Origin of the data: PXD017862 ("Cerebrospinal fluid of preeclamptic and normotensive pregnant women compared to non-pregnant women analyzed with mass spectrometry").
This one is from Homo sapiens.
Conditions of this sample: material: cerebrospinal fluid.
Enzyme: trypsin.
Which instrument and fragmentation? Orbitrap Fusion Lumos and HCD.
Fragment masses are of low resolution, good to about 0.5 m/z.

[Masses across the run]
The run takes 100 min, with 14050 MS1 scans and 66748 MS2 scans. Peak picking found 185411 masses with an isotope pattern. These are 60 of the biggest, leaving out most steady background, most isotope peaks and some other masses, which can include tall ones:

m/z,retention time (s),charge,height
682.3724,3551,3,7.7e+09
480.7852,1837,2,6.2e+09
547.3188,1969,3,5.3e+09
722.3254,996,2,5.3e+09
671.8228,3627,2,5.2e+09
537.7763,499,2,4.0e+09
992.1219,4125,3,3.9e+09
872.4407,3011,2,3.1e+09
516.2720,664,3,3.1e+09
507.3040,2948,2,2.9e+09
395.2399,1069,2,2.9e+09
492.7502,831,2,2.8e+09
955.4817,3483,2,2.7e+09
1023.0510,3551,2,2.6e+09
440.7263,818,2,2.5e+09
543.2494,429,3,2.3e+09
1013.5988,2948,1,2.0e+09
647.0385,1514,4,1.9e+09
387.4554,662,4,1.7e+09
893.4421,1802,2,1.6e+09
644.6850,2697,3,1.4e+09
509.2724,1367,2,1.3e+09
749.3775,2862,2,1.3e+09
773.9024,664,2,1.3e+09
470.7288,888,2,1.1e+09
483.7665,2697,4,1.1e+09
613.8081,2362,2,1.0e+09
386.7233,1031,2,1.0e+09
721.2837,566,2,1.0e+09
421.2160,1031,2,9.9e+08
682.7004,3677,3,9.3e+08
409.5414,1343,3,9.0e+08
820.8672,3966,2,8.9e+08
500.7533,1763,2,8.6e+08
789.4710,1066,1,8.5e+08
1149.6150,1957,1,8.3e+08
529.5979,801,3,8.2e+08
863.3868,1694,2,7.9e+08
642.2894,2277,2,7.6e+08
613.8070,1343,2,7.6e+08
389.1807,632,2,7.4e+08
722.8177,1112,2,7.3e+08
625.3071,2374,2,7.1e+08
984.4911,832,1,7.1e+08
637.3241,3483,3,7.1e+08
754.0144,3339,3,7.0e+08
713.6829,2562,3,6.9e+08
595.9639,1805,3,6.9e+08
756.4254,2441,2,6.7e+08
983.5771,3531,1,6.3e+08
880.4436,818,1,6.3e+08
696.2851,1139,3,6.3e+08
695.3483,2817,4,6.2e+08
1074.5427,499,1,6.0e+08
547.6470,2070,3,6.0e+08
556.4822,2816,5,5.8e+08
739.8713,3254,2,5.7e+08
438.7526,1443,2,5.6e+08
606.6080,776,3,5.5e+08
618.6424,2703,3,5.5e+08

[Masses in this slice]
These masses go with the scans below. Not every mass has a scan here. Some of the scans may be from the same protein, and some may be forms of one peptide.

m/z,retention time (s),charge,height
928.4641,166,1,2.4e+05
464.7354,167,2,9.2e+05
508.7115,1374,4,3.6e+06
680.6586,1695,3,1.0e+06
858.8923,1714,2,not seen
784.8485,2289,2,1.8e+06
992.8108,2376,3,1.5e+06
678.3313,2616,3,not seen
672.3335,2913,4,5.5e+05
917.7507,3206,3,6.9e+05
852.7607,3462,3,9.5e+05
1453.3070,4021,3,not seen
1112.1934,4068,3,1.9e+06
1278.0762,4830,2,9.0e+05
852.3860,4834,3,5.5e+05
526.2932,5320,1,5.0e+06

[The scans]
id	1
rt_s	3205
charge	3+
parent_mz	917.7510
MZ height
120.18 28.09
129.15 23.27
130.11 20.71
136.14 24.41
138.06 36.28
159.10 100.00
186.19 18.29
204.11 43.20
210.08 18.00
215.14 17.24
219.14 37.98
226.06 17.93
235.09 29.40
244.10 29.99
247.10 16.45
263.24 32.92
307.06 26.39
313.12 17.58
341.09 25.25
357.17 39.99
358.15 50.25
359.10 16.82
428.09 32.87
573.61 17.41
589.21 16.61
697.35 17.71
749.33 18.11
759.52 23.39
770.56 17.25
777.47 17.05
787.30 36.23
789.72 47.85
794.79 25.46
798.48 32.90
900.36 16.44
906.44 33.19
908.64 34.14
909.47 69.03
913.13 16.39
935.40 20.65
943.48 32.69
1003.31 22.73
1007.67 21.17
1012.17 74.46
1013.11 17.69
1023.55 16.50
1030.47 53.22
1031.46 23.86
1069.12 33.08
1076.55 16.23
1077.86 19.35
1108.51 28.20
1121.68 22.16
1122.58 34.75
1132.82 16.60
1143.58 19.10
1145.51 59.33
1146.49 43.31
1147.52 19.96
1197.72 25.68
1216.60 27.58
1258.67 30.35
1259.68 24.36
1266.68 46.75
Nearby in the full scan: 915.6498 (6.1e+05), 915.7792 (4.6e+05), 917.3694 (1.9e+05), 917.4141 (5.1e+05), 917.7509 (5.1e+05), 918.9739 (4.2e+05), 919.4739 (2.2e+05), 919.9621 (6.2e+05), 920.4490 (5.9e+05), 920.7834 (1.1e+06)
Possible identities: {"NGWEEIGEVDENYAPIHTYQVC(cam)K": "firm"}
Source protein: Ephrin type-A receptor 5 (EPHA5, P54756)
Assignments: 129.15 = y1-H2O, 136.14 = imm. Y, 159.10 = imm. W, 307.06 = y2, 341.09 = b3-NH3, 358.15 = b3, 359.10 = b3 isotope, 573.61 = y9++, 697.35 = y5, 759.52 = b13-H2O++, 798.48 = y6, 935.40 = y7, 1012.17 = y17++, 1145.51 = y9, 1146.49 = y9 isotope, 1197.72 = y20++, 1216.60 = y10, 1258.67 = b11, 1259.68 = b11 isotope

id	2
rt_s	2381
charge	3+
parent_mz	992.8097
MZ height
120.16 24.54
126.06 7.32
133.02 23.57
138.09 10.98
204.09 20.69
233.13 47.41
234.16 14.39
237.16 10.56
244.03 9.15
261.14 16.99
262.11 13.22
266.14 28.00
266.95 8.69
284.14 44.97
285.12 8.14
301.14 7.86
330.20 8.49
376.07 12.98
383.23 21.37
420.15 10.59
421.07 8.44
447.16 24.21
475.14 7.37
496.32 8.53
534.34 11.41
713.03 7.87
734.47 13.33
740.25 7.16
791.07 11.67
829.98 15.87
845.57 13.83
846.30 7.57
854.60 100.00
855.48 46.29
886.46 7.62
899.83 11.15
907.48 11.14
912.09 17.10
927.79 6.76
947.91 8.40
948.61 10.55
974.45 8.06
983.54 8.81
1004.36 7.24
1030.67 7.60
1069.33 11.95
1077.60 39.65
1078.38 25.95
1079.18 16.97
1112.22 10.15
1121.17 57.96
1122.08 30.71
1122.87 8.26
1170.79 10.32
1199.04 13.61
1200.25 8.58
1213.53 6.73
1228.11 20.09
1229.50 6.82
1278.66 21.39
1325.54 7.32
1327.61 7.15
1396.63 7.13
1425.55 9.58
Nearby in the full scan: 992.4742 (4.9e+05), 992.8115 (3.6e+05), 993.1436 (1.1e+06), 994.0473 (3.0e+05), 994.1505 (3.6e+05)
Possible identities: {"FLC(cam)TGGVSPYADPNTC(cam)RGDSGGPLIVHK with an M+1 precursor": "good"}
Source protein: Complement factor B (CFB, P00751)
Assignments: 120.16 = imm. F, 233.13 = a2, 261.14 = b2, 266.14 = y2-H2O, 284.14 = y2, 383.23 = y3, 496.32 = y4, 791.07 = b15++, 845.57 = y16-H2O++, 854.60 = y16++, 907.48 = y9, 912.09 = y17++, 947.91 = y18++, 1004.36 = y10-H2O, 1077.60 = y20++, 1112.22 = y21-H2O++, 1121.17 = y21++, 1170.79 = y22++, 1199.04 = y23++

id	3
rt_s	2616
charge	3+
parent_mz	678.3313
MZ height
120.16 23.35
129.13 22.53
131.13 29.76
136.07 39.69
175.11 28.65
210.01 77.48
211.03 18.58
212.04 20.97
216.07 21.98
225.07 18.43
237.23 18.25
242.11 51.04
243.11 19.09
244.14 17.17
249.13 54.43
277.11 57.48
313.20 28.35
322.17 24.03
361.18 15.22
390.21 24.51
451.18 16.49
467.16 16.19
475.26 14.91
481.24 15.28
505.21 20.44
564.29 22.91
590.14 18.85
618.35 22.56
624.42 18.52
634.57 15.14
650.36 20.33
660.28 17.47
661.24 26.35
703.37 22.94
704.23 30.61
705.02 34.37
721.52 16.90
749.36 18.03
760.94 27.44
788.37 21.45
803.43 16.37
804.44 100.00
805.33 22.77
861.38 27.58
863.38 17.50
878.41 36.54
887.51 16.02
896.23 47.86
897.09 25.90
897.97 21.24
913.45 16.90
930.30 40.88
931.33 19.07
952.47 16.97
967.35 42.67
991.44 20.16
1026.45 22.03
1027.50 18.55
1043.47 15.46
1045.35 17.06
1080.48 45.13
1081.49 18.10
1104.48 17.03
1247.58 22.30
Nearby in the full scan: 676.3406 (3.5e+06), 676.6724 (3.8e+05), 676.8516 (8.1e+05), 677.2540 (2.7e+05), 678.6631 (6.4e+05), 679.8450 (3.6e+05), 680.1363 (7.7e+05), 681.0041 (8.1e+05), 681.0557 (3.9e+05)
Possible identities: {"IQALSLC(cam)SDQQ(deam)SHLEFR": "tentative", "IQALSLC(cam)SDQ(deam)QSHLEFR": "tentative"}
Source protein: Vitamin K-dependent protein S (PROS1, P07225)
Assignments for the first candidate: 120.16 = imm. F, 175.11 = y1, 225.07 = b2-NH3, 242.11 = b2, 313.20 = b3, 322.17 = y2, 451.18 = y3, 564.29 = y4, 624.42 = y10++, 704.23 = y11++, 760.94 = y12++, 788.37 = y6, 804.44 = y13++, 861.38 = y14++, 887.51 = y15-H2O++, 896.23 = y15++, 930.30 = b16++, 1045.35 = y8, 1247.58 = y10

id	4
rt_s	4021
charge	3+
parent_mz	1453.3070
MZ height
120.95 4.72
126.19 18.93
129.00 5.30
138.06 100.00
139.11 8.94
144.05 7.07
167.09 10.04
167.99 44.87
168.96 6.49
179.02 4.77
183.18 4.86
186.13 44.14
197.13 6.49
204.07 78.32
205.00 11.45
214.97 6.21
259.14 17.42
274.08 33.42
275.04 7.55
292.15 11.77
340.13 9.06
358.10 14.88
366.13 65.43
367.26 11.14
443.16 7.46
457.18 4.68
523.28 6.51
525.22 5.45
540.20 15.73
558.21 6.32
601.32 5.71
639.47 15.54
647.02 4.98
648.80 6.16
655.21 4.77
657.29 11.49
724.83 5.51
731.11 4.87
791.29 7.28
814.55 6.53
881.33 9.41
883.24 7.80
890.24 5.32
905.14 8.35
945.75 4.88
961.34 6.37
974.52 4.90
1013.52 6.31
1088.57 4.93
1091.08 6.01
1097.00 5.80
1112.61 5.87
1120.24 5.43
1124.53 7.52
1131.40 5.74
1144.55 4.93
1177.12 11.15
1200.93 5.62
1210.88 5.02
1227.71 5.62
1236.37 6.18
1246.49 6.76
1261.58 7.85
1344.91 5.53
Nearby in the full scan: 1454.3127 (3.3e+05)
Possible identities: {"EEVVTVGNSVNEGLNQPTDDSCFDPYTVSHYAVGDEWER": "good"}
Source protein: Fibronectin (FN1, P02751)
Assignments: 259.14 = b2, 340.13 = b3-H2O, 358.10 = b3, 457.18 = b4, 540.20 = b5-H2O, 558.21 = b5, 601.32 = y4-H2O, 639.47 = b6-H2O, 657.29 = b6, 791.29 = y6, 905.14 = y15++, 961.34 = y8, 1124.53 = y9, 1144.55 = b22++, 1261.58 = y10

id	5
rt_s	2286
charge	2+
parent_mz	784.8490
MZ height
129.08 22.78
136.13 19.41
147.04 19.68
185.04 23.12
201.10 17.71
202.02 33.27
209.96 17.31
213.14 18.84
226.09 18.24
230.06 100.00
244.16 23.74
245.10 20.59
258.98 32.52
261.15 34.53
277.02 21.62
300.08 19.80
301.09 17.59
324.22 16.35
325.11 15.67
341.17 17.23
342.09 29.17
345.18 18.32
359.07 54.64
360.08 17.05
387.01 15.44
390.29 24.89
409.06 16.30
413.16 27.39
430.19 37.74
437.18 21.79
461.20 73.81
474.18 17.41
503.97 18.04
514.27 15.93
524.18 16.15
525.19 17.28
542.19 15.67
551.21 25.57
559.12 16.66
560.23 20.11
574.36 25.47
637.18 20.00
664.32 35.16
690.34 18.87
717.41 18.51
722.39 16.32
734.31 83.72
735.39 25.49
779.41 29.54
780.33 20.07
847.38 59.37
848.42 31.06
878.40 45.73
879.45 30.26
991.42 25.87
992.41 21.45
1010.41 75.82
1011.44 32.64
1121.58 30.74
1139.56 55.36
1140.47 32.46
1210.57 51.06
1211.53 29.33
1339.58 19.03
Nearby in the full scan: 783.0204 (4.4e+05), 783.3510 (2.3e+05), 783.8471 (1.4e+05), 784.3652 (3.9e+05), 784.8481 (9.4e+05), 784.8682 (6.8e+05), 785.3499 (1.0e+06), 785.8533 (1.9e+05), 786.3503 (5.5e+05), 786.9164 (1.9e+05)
Possible identities: {"NDEAEYIC(cam)IAENK": "firm"}
Source protein: Neural cell adhesion molecule 1 (NCAM1, P13591)
Assignments: 129.08 = y1-H2O, 136.13 = imm. Y, 147.04 = y1, 202.02 = a2, 213.14 = b2-NH3, 230.06 = b2, 244.16 = y2-NH3, 261.15 = y2, 341.17 = b3-H2O, 342.09 = b3-NH3, 359.07 = b3, 360.08 = b3 isotope, 390.29 = y3, 413.16 = b4-NH3, 430.19 = b4, 461.20 = y4, 542.19 = b5-NH3, 559.12 = b5, 574.36 = y5, 722.39 = b6, 734.31 = y6, 735.39 = y6 isotope, 847.38 = y7, 848.42 = y7 isotope, 1010.41 = y8, 1011.44 = y8 isotope, 1139.56 = y9, 1140.47 = y9 isotope, 1210.57 = y10, 1211.53 = y10 isotope, 1339.58 = y11

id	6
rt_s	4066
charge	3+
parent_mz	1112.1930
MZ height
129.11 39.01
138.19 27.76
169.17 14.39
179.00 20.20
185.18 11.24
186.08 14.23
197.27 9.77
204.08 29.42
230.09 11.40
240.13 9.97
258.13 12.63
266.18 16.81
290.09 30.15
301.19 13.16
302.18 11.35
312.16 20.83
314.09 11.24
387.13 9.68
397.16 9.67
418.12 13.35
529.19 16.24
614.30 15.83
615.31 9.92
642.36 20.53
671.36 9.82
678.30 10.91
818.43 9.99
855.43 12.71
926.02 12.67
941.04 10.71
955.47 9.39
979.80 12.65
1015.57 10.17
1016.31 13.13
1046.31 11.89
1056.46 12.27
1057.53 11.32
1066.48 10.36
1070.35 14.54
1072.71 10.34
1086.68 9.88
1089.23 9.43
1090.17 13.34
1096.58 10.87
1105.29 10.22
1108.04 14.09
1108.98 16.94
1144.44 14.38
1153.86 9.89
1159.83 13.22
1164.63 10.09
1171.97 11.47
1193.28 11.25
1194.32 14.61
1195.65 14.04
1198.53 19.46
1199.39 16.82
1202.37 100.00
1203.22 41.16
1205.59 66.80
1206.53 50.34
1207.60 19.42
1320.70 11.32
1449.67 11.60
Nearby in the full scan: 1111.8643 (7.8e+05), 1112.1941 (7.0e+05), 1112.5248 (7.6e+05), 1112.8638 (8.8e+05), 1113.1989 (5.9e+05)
Possible identities: {"C(cam)Q(deam)PVDC(cam)GIPESIENGKVEDPESTLFGSVIR with an M+1 precursor": "fair", "C(cam)QPVDC(cam)GIPESIEN(deam)GKVEDPESTLFGSVIR with an M+1 precursor": "speculative", "C(cam)Q(deam)PVDC(cam)GIPESIEN(deam)GKVEDPESTLFGSVIR": "speculative"}
Source protein: Complement C1s subcomponent (C1S, P09871)
Assignments for the first candidate: 266.18 = y5++, 290.09 = b2, 387.13 = b3 or y3, 678.30 = y6, 818.43 = b7, 1089.23 = y20++, 1153.86 = y21++, 1193.28 = y22-H2O++, 1202.37 = y22++, 1205.59 = y11, 1206.53 = y11 isotope, 1320.70 = y12, 1449.67 = y13

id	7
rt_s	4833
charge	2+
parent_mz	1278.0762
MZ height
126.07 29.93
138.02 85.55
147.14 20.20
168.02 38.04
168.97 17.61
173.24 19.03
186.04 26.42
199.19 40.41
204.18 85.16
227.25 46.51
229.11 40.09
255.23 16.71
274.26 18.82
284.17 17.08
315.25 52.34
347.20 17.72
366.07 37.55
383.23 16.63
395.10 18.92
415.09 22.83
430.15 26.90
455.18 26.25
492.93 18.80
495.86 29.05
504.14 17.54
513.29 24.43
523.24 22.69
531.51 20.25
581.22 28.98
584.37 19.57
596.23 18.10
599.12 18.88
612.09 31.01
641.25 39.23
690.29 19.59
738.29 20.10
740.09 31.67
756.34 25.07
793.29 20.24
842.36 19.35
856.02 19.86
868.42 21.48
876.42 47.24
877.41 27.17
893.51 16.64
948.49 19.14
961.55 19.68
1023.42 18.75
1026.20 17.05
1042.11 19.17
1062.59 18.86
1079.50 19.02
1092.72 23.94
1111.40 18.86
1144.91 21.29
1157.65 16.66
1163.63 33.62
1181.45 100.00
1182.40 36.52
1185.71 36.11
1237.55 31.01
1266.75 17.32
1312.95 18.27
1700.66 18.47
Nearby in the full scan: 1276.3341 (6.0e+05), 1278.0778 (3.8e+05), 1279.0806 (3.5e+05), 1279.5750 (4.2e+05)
Possible identities: {"LLNNWDVCADMVGTFTDTEDPAK": "firm"}
Source protein: Retinol-binding protein 4 (RBP4, P02753)
Assignments: 147.14 = y1, 199.19 = a2, 227.25 = b2, 315.25 = y3, 430.15 = y4, 455.18 = b4, 641.25 = b5, 738.29 = b6-H2O, 756.34 = b6, 876.42 = y8, 877.41 = y8 isotope, 1023.42 = y9, 1042.11 = y19-H2O++, 1181.45 = y11, 1182.40 = y11 isotope, 1700.66 = y16

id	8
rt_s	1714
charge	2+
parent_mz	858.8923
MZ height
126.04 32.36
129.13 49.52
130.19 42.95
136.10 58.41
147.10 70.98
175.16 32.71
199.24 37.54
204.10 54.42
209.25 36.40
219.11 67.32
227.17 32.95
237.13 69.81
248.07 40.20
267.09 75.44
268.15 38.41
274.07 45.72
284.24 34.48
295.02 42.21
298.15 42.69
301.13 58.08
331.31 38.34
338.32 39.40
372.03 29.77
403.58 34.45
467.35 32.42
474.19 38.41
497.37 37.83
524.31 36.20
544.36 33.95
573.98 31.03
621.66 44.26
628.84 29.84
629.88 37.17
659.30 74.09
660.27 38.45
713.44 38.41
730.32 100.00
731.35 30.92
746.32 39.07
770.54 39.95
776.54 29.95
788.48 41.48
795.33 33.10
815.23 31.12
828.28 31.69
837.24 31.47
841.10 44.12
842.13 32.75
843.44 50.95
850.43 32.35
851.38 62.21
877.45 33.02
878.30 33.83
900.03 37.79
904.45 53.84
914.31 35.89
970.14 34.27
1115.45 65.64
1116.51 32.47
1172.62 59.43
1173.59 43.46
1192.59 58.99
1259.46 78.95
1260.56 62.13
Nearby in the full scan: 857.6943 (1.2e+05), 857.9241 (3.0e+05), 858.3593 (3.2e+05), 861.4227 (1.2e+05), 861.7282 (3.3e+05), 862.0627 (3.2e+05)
Possible identities: {"YMYSGGGSALAGGAGGGAGR": "firm"}
Source protein: Polypeptide N-acetylgalactosaminyltransferase 2 (GALNT2, Q10471)
Assignments: 175.16 = y1, 267.09 = a2, 295.02 = b2, 474.19 = y6, 659.30 = y9 or b6, 730.32 = y10, 731.35 = y10 isotope, 843.44 = y11, 914.31 = y12, 1115.45 = y15 or b12, 1172.62 = y16, 1173.59 = y16 isotope, 1259.46 = y17, 1260.56 = y17 isotope

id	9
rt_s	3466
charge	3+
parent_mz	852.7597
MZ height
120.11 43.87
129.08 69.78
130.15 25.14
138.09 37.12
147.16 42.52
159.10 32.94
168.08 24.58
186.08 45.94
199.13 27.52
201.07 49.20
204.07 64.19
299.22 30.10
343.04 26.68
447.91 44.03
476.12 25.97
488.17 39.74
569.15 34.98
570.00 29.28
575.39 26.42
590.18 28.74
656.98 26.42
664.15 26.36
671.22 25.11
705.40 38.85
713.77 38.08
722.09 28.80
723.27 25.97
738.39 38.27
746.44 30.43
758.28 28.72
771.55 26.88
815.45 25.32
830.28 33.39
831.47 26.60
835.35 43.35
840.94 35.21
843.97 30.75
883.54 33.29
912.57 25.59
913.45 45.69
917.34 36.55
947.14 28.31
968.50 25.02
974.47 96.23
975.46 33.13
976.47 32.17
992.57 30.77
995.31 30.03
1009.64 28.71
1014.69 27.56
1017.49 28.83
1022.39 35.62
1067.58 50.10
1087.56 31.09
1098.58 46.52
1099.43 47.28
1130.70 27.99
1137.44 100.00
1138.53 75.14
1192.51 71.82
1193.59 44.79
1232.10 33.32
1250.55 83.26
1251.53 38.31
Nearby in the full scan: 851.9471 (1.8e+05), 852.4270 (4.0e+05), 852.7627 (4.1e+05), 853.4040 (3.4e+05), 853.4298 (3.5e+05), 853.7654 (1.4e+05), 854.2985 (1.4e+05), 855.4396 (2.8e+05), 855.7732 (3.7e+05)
Possible identities: {"AAIVHNVDSDDLISMGSNDIEVLK with an M+1 precursor": "good"}
Source protein: E3 ubiquitin-protein ligase RNF13 (RNF13, O43567)
Assignments: 129.08 = y1-H2O, 147.16 = y1, 488.17 = y4, 569.15 = b11++, 705.40 = b7, 830.28 = y7, 917.34 = y8, 974.47 = y9, 1022.39 = b10, 1099.43 = b21++, 1137.44 = b11, 1138.53 = b11 isotope, 1192.51 = y11, 1193.59 = y11 isotope, 1250.55 = b12, 1251.53 = b12 isotope

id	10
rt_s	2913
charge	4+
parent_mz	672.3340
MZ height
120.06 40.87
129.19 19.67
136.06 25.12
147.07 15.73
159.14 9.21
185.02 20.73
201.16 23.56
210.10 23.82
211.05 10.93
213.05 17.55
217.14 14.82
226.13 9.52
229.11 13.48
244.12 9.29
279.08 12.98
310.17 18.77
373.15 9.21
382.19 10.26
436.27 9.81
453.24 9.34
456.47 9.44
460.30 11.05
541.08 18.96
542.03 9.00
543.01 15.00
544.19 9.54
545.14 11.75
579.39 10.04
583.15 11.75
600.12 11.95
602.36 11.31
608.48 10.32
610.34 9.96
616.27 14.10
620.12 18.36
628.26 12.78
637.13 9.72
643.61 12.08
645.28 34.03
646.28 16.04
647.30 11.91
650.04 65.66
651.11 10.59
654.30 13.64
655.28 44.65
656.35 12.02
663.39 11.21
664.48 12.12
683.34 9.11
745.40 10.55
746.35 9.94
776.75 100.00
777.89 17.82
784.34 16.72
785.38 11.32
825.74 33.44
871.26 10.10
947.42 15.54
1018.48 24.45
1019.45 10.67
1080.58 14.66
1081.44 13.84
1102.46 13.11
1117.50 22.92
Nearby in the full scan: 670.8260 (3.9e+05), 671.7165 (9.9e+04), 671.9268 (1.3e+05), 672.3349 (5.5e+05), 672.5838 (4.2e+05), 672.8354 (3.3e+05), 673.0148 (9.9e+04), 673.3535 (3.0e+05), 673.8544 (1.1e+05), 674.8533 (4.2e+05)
Possible identities: {"DEQSGGGNVSSTLLKQHLSLEPC(cam)TK with an M+1 precursor": "speculative", "DEQSGGGN(deam)VSSTLLKQHLSLEPC(cam)TK": "speculative"}
Source protein: Isoform 3 of Lysine-specific demethylase 5D (KDM5D, Q9BY66-3) (or a close relative), if the peptide is right
Assignments for the first candidate: 147.07 = y1, 217.14 = a2, 373.15 = b3, 460.30 = b4, 616.27 = y5-H2O, 664.48 = b14-H2O++, 745.40 = b8, 784.34 = y13++, 947.42 = y8, 1018.48 = b11, 1019.45 = b11 isotope

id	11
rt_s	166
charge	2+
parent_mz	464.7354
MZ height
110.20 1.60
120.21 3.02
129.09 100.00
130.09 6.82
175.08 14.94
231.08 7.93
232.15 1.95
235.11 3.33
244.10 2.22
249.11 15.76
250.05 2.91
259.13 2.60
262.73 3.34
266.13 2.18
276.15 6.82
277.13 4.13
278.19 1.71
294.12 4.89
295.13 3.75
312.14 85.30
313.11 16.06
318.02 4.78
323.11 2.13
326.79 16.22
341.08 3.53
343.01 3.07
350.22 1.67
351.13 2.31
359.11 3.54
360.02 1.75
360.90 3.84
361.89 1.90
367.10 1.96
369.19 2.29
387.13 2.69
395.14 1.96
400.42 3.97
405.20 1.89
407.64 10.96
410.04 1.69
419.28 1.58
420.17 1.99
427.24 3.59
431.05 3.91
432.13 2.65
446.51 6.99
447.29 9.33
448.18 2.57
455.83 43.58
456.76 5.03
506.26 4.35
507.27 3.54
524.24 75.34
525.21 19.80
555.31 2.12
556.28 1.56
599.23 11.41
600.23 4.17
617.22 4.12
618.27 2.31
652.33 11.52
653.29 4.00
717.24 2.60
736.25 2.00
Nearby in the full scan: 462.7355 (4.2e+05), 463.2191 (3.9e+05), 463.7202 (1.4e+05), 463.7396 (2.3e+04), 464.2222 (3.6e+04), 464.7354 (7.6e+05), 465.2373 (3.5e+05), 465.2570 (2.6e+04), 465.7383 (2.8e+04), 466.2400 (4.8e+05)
Possible identities: {"EFKPDHR": "firm"}
Source protein: Fibroblast growth factor receptor 1 (FGFR1, P11362)
Assignments: 175.08 = y1, 249.11 = a2, 259.13 = b2-H2O, 277.13 = b2, 294.12 = y2-H2O, 312.14 = y2, 326.79 = y5++, 387.13 = b3-H2O, 405.20 = b3, 427.24 = y3, 455.83 = precursor-H2O++, 506.26 = y4-H2O, 524.24 = y4, 525.21 = y4 isotope, 599.23 = b5-H2O, 617.22 = b5, 652.33 = y5, 653.29 = y5 isotope, 736.25 = b6-H2O

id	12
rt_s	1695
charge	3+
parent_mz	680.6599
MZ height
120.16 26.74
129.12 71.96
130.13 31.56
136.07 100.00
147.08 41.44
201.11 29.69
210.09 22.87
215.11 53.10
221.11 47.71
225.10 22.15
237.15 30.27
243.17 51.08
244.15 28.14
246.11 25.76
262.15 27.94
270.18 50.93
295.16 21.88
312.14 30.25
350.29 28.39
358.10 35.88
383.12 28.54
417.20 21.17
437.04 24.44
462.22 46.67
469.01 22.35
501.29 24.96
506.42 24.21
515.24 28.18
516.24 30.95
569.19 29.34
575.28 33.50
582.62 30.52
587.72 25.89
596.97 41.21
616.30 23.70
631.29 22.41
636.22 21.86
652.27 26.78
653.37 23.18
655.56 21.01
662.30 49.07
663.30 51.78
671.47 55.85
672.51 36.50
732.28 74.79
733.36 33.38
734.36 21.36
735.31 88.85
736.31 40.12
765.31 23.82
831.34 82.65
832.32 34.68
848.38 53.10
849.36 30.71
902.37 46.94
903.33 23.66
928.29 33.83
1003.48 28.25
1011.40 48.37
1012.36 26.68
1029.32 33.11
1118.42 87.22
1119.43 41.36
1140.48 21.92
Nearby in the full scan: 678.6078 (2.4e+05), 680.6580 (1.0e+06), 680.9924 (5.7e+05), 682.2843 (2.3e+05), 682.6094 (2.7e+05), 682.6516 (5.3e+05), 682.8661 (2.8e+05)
Possible identities: {"KVDKNDEAEYIC(cam)IAEN(deam)K": "firm"}
Source protein: Neural cell adhesion molecule 1 (NCAM1, P13591)
Assignments: 129.12 = y1-H2O, 136.07 = imm. Y, 147.08 = y1, 210.09 = b2-H2O, 262.15 = y2, 462.22 = y4, 506.42 = y8++ or b9-H2O++, 515.24 = b9++, 575.28 = y5, 587.72 = b10-H2O++ or b15-H2O+++, 596.97 = b10++, 735.31 = y6, 736.31 = y6 isotope, 848.38 = y7, 1011.40 = y8, 1012.36 = y8 isotope, 1140.48 = y9

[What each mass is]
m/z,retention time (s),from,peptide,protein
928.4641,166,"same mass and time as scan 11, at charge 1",EFKPDHR,FGFR1
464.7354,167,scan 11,EFKPDHR,FGFR1
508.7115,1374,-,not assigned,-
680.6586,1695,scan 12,KVDKNDEAEYIC(cam)IAEN(deam)K,NCAM1
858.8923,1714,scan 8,YMYSGGGSALAGGAGGGAGR,GALNT2
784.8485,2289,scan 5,NDEAEYIC(cam)IAENK,NCAM1
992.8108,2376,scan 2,FLC(cam)TGGVSPYADPNTC(cam)RGDSGGPLIVHK with an M+1 precursor,CFB
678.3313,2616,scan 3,IQALSLC(cam)SDQQ(deam)SHLEFR (site uncertain),PROS1
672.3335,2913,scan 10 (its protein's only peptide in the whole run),DEQSGGGNVSSTLLKQHLSLEPC(cam)TK with an M+1 precursor (only a guess),"KDM5D (or a close relative), if the peptide is right (rests on one peptide)"
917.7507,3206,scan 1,NGWEEIGEVDENYAPIHTYQVC(cam)K,EPHA5
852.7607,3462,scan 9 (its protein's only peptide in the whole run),AAIVHNVDSDDLISMGSNDIEVLK with an M+1 precursor,RNF13 (rests on one peptide)
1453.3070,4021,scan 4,EEVVTVGNSVNEGLNQPTDDSCFDPYTVSHYAVGDEWER,FN1
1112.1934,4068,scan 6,C(cam)Q(deam)PVDC(cam)GIPESIENGKVEDPESTLFGSVIR with an M+1 precursor (uncertain),C1S
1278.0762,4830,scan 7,LLNNWDVCADMVGTFTDTEDPAK,RBP4
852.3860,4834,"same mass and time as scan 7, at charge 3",LLNNWDVCADMVGTFTDTEDPAK,RBP4
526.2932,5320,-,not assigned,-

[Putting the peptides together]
- Scans 5 and 12: 2 peptides of Neural cell adhesion molecule 1 (NCAM1, P13591). These scans cover residues 276-292 of its 858 residues.